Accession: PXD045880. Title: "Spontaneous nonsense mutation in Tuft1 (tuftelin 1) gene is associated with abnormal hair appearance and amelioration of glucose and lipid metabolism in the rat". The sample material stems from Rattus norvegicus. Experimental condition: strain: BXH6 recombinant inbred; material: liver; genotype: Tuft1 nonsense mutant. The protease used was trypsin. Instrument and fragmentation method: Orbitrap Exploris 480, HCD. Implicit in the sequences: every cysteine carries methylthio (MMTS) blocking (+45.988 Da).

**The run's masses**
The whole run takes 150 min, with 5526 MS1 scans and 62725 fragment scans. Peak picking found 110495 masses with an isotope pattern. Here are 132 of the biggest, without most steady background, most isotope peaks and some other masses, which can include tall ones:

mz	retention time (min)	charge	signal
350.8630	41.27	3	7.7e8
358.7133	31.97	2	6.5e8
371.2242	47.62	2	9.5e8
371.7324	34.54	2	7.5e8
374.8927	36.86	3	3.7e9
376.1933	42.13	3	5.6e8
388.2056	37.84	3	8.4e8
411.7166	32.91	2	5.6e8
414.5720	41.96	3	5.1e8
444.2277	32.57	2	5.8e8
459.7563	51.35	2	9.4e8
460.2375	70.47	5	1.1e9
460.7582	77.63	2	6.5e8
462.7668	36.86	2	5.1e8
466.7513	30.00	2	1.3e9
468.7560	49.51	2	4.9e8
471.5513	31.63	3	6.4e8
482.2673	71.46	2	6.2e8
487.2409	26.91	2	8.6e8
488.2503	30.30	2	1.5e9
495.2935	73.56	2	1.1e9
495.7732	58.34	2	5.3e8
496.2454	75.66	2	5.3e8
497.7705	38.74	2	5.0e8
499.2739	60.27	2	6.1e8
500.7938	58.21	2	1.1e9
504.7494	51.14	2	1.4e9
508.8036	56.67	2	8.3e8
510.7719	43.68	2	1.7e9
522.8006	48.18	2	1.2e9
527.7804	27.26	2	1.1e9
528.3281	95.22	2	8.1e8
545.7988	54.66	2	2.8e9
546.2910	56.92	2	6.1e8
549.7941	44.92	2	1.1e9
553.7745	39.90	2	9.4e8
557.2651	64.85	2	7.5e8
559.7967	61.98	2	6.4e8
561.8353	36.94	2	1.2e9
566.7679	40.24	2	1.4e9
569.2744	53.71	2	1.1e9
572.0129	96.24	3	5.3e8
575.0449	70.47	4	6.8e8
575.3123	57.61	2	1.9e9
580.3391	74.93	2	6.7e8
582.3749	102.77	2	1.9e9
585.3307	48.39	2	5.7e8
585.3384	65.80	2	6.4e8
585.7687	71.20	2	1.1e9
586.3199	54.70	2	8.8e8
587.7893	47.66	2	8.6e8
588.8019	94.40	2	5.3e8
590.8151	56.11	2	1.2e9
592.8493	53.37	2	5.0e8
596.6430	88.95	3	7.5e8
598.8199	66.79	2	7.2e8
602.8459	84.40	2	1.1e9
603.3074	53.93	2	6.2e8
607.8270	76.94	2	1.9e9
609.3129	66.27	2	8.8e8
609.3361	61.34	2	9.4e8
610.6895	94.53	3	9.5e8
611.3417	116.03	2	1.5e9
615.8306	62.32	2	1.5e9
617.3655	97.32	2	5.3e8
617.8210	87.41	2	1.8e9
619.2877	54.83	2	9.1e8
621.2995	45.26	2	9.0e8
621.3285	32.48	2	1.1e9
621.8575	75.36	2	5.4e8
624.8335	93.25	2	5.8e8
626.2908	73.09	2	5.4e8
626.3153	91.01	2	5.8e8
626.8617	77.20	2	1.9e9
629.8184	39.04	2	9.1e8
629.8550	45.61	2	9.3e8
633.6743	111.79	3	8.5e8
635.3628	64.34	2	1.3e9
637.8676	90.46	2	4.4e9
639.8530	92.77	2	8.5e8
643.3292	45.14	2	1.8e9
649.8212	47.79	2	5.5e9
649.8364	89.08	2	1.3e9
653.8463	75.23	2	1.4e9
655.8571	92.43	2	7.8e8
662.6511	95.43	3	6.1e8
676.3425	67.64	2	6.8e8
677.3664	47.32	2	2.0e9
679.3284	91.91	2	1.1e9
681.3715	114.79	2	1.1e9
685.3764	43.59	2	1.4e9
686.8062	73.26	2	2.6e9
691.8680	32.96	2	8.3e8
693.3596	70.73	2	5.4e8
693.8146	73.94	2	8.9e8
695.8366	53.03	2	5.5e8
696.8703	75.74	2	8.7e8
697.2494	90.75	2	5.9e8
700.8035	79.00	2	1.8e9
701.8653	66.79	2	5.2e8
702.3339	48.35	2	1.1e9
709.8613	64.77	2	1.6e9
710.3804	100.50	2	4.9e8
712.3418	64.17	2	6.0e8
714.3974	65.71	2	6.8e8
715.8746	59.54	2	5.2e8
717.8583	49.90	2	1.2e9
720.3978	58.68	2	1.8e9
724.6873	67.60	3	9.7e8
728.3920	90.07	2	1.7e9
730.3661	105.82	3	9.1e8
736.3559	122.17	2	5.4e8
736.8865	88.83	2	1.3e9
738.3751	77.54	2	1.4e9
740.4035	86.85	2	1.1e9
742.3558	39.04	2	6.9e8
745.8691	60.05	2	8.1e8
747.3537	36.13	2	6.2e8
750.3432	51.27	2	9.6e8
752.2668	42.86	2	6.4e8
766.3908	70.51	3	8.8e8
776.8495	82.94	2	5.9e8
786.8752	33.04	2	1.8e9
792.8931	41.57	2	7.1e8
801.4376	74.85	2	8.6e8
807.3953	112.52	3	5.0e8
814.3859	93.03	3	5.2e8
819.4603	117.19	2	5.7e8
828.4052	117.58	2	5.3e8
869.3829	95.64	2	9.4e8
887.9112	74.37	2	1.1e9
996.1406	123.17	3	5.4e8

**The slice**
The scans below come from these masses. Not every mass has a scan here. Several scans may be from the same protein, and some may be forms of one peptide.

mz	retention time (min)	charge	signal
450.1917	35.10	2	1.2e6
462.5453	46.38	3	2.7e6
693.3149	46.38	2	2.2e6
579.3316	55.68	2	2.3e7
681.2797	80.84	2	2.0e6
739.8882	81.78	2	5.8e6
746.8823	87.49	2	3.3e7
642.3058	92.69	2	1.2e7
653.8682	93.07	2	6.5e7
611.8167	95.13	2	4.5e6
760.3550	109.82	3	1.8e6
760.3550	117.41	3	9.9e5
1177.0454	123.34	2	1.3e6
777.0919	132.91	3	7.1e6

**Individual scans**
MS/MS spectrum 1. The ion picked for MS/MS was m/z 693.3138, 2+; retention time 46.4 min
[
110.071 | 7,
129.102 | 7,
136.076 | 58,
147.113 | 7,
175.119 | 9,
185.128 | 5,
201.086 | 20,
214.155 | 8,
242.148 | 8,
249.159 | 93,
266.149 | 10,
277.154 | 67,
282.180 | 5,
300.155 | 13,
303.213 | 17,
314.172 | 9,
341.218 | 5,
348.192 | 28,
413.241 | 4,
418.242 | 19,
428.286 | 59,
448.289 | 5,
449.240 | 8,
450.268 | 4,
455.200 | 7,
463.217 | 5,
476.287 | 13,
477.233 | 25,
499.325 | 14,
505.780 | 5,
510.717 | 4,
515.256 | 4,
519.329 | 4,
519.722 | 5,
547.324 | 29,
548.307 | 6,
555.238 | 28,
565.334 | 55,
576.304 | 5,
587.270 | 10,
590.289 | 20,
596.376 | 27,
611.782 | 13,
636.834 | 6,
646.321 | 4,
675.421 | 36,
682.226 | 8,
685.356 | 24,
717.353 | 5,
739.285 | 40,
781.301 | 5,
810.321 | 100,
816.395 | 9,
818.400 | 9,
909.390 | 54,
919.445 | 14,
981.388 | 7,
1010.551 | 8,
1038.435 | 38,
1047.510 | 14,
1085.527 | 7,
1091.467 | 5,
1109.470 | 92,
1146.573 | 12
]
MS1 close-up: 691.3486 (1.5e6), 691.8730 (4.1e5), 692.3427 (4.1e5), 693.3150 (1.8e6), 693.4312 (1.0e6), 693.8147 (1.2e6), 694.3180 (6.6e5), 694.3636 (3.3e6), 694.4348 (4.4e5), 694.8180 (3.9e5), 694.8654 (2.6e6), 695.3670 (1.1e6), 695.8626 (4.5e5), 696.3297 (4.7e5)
First choice: YLAEVACGDDRK, near certain
Ions assigned: 129.102 y1-H2O | 136.076 immonium Y | 147.113 y1 | 185.128 internal LA | 201.086 internal AE | 249.159 a2 | 277.154 b2 | 300.155 internal AEV | 303.213 y2 | 314.172 internal LAE | 348.192 b3 | 413.241 internal LAEV | 418.242 y3 | 449.240 a4 | 455.200 y8²⁺ | 477.233 b4 | 510.717 y9-H2O²⁺ | 515.256 y4-H2O | 519.722 y9²⁺ | 548.307 a5 | 555.238 y10²⁺ | 576.304 b5 | 590.289 y5 | 611.782 y11²⁺ | 739.285 y6 | 810.321 y7 | 909.390 y8 | 1038.435 y9 | 1091.467 y10-H2O | 1109.470 y10

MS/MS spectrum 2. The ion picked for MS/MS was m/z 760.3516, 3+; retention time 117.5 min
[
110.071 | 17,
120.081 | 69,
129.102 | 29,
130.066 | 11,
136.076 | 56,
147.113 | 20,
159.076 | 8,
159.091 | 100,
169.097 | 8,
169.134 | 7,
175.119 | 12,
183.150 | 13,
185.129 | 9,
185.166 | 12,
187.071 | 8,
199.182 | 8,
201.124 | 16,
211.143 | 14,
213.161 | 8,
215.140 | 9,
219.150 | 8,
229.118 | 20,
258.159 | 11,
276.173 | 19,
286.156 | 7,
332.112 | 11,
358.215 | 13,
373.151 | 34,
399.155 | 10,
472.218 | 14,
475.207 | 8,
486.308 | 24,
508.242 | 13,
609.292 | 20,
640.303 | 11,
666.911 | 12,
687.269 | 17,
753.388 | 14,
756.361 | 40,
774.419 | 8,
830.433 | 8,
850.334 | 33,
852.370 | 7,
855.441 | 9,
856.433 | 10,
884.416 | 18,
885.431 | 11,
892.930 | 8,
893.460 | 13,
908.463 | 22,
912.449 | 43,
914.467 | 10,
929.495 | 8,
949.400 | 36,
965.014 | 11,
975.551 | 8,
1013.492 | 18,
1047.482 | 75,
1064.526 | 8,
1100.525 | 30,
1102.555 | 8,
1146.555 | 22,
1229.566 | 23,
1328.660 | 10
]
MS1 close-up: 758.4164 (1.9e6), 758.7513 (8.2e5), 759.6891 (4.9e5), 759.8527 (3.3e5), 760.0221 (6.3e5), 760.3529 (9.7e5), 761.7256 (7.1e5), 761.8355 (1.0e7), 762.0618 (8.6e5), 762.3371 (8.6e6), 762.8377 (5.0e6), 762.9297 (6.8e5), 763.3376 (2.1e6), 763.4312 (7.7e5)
First choice: RGDAGAEYVMESTGVFTTMEK, very likely
Ions assigned: 120.081 immonium F | 129.102 y1-H2O | 130.066 y2-NH3²⁺ | 136.076 immonium Y | 147.113 y1 | 508.242 y4 | 609.292 y5 | 756.361 y6 | 855.441 y7 | 912.449 y8 | 1013.492 y9 | 1100.525 y10 | 1229.566 y11

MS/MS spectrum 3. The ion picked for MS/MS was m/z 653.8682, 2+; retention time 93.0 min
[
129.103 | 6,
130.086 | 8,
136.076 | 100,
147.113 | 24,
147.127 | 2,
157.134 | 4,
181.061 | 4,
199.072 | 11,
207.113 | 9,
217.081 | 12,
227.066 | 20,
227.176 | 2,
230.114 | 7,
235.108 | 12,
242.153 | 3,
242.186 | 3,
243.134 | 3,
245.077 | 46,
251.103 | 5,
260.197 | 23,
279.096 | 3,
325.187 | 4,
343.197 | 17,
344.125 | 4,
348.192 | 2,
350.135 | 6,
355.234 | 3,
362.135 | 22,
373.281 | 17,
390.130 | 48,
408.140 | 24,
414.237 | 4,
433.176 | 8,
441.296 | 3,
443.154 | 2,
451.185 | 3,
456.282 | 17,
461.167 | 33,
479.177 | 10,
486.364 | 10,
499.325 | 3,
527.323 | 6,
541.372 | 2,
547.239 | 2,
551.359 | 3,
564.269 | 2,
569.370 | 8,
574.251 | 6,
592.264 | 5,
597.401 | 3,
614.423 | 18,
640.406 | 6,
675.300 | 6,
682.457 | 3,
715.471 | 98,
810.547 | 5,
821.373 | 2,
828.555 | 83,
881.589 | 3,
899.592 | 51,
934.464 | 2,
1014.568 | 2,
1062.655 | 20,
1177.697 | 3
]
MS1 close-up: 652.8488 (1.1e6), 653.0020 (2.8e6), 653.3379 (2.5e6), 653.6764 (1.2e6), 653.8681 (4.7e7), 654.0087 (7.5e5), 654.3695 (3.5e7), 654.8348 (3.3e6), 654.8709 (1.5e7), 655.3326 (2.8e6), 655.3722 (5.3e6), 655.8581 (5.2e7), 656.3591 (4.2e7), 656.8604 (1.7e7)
First choice: EDYALTQIILK, near certain
Ions assigned: 129.103 y1-H2O | 130.086 y1-NH3 | 136.076 immonium Y | 147.113 y1 | 207.113 internal YA-CO | 217.081 a2 | 227.066 b2-H2O | 227.176 internal II | 230.114 internal TQ | 235.108 internal YA | 242.186 y2-H2O | 245.077 b2 | 251.103 internal DY-CO | 260.197 y2 | 279.096 internal DY | 325.187 internal LTQ-H2O | 343.197 internal LTQ | 348.192 internal YAL | 350.135 internal DYA | 355.234 internal QII | 373.281 y3 | 390.130 b3-H2O | 408.140 b3 | 414.237 internal ALTQ | 441.296 y8-H2O²⁺ | 451.185 a4 | 456.282 internal LTQI | 461.167 b4-H2O | 479.177 b4 | 486.364 y4 | 564.269 a5 | 574.251 b5-H2O | 592.264 b5 | 597.401 y5-NH3 | 614.423 y5 | 675.300 b6-H2O | 715.471 y6 | 810.547 y7-H2O | 821.373 b7 | 828.555 y7 | 881.589 y8-H2O | 899.592 y8 | 1062.655 y9

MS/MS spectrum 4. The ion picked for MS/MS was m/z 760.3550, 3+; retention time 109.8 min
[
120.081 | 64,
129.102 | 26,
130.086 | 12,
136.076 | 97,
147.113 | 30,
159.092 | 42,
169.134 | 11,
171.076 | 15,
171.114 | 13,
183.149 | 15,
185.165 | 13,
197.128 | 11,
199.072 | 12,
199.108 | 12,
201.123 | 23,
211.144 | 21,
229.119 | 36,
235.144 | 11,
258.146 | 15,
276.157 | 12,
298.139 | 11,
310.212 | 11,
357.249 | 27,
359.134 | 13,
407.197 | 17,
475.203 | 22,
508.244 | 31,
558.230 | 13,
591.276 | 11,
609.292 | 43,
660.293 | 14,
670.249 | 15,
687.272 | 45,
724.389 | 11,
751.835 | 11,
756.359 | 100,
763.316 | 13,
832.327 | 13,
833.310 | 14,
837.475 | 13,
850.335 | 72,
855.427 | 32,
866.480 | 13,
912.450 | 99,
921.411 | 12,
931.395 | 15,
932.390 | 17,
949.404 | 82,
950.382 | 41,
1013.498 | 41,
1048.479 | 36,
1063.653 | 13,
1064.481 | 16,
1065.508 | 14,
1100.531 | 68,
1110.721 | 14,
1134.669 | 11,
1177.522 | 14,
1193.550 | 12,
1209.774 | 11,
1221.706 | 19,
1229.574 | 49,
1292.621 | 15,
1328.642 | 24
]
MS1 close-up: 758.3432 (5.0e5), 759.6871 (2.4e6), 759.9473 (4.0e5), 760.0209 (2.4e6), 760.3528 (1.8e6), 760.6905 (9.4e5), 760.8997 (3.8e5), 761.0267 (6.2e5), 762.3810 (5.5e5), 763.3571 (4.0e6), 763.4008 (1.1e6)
Same precursor as scan 2, but 8 min earlier. The peaks in common include that scan's y4, y5, y6, y7, y8, y9, y10 and y11.
First choice: RGDAGAEYVMESTGVFTTMEK, near certain
Ions assigned: 120.081 immonium F | 129.102 y1-H2O | 130.086 y1-NH3 | 136.076 immonium Y | 147.113 y1 | 258.146 y2-H2O | 276.157 y2 | 407.197 y3 | 508.244 y4 | 591.276 y5-H2O | 609.292 y5 | 756.359 y6 | 855.427 y7 | 912.450 y8 | 1013.498 y9 | 1100.531 y10 | 1229.574 y11

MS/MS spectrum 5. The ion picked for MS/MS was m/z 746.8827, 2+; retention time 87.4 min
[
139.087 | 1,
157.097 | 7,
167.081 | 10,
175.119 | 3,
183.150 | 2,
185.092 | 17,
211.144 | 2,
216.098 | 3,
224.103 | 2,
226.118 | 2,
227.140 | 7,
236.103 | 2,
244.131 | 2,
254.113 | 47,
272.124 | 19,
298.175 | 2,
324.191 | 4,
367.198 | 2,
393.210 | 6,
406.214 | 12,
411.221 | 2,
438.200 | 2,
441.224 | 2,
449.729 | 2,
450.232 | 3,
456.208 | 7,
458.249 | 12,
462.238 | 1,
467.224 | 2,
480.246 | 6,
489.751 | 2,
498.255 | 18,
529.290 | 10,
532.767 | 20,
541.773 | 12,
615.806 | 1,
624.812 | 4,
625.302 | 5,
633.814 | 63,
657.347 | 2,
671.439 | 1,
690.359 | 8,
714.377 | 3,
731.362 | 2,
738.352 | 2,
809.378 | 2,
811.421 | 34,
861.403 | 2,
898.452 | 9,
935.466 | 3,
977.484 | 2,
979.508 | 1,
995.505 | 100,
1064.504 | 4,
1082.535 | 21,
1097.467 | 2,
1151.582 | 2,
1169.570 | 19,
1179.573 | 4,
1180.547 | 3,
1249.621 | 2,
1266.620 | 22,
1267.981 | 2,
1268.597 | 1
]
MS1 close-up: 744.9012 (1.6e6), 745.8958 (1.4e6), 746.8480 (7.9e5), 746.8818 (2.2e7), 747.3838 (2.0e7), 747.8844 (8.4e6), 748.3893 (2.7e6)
First choice: [Acetyl]-ALPSSPSPGQAPWR, near certain
Ions assigned: 157.097 internal PS-CO | 167.081 internal PS-H2O | 175.119 y1 | 183.150 internal LP-CO | 185.092 internal PS | 211.144 internal LP | 227.140 b2 | 254.113 internal PSS-H2O | 272.124 internal PSS | 298.175 internal LPS | 324.191 b3 | 393.210 b4-H2O | 406.214 y7²⁺ | 411.221 b4 | 441.224 y3-NH3 | 449.729 y8²⁺ | 456.208 internal PSSPS | 458.249 y3 | 467.224 internal PSPGQ | 480.246 b5-H2O | 498.255 b5 | 529.290 y4 | 532.767 y10-H2O²⁺ | 541.773 y10²⁺ | 624.812 y12-H2O²⁺ | 625.302 y12-NH3²⁺ | 633.814 y12²⁺ | 657.347 y5 | 690.359 y13²⁺ | 811.421 y7 | 898.452 y8 | 977.484 y9-H2O | 995.505 y9 | 1082.535 y10 | 1169.570 y11 | 1266.620 y12

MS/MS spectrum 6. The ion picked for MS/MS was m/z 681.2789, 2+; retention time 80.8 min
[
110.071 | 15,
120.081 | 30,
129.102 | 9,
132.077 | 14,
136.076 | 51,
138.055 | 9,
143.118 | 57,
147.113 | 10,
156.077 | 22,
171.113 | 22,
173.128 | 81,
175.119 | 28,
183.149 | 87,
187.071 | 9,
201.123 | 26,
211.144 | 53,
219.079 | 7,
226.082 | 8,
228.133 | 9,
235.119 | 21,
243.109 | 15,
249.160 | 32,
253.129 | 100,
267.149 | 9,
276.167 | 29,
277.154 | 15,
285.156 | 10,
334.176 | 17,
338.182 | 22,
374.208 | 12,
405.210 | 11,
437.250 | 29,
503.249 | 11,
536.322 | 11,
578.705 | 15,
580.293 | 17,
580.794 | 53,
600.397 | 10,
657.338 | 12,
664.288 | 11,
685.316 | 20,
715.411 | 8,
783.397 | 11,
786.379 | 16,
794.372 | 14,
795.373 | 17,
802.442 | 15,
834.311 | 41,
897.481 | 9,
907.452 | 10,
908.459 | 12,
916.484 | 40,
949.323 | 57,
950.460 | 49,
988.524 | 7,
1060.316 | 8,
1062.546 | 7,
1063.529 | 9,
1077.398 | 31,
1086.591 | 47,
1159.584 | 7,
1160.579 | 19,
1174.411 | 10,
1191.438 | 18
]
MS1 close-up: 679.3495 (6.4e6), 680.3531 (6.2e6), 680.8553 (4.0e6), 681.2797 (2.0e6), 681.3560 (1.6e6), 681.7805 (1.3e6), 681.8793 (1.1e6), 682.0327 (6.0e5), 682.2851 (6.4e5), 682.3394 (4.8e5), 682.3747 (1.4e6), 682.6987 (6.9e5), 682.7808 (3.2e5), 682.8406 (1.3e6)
First choice: GLNQDCCVVYR, near certain
Ions assigned: 136.076 immonium Y | 143.118 a2 | 171.113 b2 | 175.119 y1 | 285.156 b3 | 338.182 y2 | 437.250 y3 | 536.322 y4 | 685.316 y5 | 834.311 y6 | 1077.398 y8 | 1174.411 y9-NH3 | 1191.438 y9

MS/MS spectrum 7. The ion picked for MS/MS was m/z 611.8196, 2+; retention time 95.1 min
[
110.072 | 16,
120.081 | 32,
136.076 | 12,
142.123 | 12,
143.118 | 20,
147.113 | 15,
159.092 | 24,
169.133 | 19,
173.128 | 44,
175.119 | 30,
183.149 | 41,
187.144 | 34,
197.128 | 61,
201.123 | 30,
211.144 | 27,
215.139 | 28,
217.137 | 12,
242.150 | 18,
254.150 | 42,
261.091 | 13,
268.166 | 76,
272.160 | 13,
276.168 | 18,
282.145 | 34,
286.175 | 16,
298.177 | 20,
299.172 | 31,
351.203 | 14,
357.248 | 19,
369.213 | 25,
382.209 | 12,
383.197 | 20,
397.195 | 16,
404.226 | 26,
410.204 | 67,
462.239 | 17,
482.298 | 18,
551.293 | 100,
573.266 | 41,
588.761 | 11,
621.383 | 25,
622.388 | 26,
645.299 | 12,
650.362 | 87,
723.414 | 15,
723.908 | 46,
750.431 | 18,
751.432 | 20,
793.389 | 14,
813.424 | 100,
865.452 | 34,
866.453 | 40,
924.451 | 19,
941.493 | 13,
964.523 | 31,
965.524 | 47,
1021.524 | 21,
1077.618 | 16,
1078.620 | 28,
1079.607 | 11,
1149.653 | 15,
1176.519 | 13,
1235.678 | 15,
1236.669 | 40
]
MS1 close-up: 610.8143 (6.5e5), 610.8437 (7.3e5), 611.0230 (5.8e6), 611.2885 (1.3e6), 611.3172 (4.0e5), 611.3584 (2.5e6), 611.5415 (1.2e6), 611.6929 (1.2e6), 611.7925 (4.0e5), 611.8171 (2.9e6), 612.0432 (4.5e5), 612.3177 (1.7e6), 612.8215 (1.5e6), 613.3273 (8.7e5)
First choice: [Gln->pyro-Glu]-QGIQYVFQTR, near certain
Ions assigned: 120.081 immonium F | 136.076 immonium Y | 175.119 y1 | 254.150 a3 | 276.168 y2 | 282.145 b3 | 299.172 internal GIQ | 382.209 a4 | 404.226 y3 | 410.204 b4 | 462.239 y7-H2O²⁺ | 551.293 y4 | 573.266 b5 | 650.362 y5 | 813.424 y6 | 924.451 y7-NH3

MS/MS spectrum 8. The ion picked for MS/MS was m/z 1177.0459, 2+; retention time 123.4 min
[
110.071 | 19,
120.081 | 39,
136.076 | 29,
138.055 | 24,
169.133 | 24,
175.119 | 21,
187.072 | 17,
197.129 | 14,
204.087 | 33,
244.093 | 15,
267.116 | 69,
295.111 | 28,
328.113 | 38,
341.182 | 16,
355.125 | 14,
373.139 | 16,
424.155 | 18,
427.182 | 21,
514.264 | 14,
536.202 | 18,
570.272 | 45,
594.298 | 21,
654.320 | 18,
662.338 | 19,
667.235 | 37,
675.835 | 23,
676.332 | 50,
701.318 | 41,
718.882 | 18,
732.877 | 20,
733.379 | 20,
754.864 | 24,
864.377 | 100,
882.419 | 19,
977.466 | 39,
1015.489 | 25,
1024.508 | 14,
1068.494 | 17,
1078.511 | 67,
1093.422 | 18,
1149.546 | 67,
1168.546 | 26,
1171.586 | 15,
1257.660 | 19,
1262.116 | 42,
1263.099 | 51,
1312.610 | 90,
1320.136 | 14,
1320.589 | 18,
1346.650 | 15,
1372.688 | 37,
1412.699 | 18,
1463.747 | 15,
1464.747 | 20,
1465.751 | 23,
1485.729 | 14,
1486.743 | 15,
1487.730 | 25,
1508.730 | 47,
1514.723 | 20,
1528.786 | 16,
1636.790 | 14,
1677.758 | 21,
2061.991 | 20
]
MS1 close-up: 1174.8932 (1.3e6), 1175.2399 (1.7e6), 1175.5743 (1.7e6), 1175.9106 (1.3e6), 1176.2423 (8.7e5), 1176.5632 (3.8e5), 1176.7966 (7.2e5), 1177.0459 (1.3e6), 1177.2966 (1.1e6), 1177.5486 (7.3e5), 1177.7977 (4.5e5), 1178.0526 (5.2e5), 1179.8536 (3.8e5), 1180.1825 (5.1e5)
First choice: ASFQELCGVDHFDIIENLTR, very likely
Ions assigned: 110.071 immonium H | 120.081 immonium F | 175.119 y1 | 676.332 b6 | 1168.546 prec-NH3²⁺ | 1257.660 y10 | 1372.688 y11 | 1528.786 y13

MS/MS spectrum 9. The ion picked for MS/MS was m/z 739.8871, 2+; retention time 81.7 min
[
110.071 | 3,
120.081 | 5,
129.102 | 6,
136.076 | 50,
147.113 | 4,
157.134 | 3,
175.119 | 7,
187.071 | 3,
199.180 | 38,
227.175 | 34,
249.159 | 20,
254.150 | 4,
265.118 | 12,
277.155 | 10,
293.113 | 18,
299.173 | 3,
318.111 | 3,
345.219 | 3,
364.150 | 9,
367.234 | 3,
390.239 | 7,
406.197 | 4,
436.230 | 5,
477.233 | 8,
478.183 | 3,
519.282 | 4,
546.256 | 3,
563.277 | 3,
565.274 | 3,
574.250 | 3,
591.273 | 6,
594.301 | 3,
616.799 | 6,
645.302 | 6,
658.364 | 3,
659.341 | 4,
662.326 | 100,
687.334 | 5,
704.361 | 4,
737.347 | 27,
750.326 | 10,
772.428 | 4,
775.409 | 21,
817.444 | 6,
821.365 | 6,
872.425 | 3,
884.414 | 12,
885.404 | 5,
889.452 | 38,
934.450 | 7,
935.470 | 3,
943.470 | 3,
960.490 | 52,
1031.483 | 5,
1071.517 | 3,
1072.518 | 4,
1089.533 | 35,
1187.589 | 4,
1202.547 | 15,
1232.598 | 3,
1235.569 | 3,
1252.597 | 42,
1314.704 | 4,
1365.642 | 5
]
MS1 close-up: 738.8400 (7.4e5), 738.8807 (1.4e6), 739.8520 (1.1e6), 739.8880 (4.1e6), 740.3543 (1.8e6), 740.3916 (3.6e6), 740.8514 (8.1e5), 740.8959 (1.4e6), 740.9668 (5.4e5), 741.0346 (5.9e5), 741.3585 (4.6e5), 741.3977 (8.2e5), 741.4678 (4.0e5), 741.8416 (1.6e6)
First choice: LLYEANLPENFR, near certain
Ions assigned: 120.081 immonium F | 136.076 immonium Y | 175.119 y1 | 199.180 a2 | 227.175 b2 | 249.159 internal LY-CO | 265.118 internal YE-CO | 277.155 internal LY | 293.113 internal YE | 299.173 internal ANL | 364.150 internal YEA | 390.239 b3 | 406.197 internal LYE | 436.230 y3 | 477.233 internal LYEA | 519.282 b4 | 565.274 y4 | 645.302 y5-NH3 | 662.326 y5 | 687.334 b6-NH3 | 704.361 b6 | 775.409 y6 | 817.444 b7 | 872.425 y7-NH3 | 889.452 y7 | 943.470 y8-NH3 | 960.490 y8 | 1071.517 y9-H2O | 1072.518 y9-H2O isotope | 1089.533 y9 | 1235.569 y10-NH3 | 1252.597 y10

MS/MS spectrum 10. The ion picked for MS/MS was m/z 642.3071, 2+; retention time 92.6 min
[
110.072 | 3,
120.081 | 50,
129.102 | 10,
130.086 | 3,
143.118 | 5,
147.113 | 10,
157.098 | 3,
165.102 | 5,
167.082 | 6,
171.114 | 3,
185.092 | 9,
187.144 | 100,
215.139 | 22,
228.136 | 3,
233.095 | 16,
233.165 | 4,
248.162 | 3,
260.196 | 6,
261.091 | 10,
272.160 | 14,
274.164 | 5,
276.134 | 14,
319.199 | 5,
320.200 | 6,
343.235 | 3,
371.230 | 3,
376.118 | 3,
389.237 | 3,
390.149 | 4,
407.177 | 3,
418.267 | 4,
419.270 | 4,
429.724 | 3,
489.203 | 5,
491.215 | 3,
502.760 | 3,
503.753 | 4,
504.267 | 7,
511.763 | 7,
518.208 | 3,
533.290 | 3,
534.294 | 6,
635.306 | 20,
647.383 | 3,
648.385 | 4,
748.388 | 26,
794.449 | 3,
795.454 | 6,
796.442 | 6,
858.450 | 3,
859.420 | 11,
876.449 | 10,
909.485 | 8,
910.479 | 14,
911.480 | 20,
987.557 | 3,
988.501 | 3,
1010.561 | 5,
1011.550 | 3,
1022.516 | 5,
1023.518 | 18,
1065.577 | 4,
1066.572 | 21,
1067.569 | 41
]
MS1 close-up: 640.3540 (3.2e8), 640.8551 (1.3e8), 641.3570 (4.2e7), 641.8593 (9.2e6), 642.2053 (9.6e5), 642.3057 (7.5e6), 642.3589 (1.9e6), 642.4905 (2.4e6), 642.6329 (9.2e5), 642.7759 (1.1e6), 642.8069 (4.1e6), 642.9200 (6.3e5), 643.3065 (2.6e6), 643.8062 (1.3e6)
First choice: EMFQIMDEIK, near certain
Ions assigned: 120.081 immonium F | 129.102 y1-H2O | 130.086 y1-NH3 | 147.113 y1 | 233.095 a2 | 260.196 y2 | 261.091 b2 | 371.230 y3-H2O | 376.118 internal MDE | 389.237 y3 | 390.149 b3-H2O | 407.177 internal MFQ | 429.724 y7-H2O²⁺ | 489.203 internal IMDE | 503.753 y8-NH3²⁺ | 504.267 y4 | 518.208 b4-H2O | 635.306 y5 | 748.388 y6 | 859.420 y7-NH3 | 876.449 y7 | 1023.518 y8

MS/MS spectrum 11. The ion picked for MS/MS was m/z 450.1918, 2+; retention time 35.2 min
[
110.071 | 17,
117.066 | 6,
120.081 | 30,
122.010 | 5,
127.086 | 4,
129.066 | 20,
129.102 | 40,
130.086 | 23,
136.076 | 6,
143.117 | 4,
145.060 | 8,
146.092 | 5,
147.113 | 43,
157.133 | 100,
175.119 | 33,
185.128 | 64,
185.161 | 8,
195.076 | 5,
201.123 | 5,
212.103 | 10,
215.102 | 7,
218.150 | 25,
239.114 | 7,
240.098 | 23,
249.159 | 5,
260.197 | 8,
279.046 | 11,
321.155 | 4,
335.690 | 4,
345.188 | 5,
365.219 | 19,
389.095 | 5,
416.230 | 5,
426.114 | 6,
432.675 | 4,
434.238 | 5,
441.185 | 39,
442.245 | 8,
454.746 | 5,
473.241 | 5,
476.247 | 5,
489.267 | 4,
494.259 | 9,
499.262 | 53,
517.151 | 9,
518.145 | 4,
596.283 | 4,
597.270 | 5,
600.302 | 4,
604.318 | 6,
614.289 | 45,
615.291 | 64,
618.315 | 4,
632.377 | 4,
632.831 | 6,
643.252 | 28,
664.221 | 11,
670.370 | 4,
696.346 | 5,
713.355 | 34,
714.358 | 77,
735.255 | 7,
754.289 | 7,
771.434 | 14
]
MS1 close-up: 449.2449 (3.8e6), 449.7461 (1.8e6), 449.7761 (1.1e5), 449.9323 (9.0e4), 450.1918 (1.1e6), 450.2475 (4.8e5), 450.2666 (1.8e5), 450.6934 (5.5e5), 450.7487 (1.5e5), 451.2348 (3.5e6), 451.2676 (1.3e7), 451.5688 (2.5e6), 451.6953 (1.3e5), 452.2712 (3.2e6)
First choice: QQCEFAK, near certain
Ions assigned: 120.081 immonium F | 129.102 y1-H2O | 130.086 y1-NH3 | 147.113 y1 | 201.123 y2-NH3 | 218.150 y2 | 239.114 b2-H2O | 240.098 b2-NH3 | 365.219 y3 | 389.095 b3-NH3 | 426.114 internal CEF | 441.185 prec-H2O²⁺ | 476.247 y4-H2O | 494.259 y4 | 517.151 b4-H2O | 643.252 y5 | 664.221 b5-H2O | 735.255 b6-H2O | 754.289 y6-NH3

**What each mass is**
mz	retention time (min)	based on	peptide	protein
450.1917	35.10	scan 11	QQCEFAK	Necap2
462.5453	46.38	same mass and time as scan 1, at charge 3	YLAEVACGDDRK	Ywhaq
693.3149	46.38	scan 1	YLAEVACGDDRK	Ywhaq
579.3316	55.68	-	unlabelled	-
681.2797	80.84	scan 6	GLNQDCCVVYR	Araf
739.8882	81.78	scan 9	LLYEANLPENFR	Smap1
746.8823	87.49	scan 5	[Acetyl]-ALPSSPSPGQAPWR	Afmid
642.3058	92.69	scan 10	EMFQIMDEIK	Agxt
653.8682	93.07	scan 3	EDYALTQIILK	Afmid
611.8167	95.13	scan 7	[Gln->pyro-Glu]-QGIQYVFQTR	Agxt
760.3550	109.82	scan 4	RGDAGAEYVMESTGVFTTMEK	a variant or close relative of Gapdh
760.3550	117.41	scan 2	RGDAGAEYVMESTGVFTTMEK	a variant or close relative of Gapdh
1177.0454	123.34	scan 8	ASFQELCGVDHFDIIENLTR	Afmid
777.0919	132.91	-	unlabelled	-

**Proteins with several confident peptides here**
- Scans 3, 5 and 8: 3 peptides of Kynurenine formamidase (Afmid, M0RC77). These scans cover residues 2-15 and 270-300 of its 306 residues.
- Scans 7 and 10: 2 peptides of Alanine--glyoxylate aminotransferase (Agxt, P09139). These scans cover residues 74-93 of its 414 residues.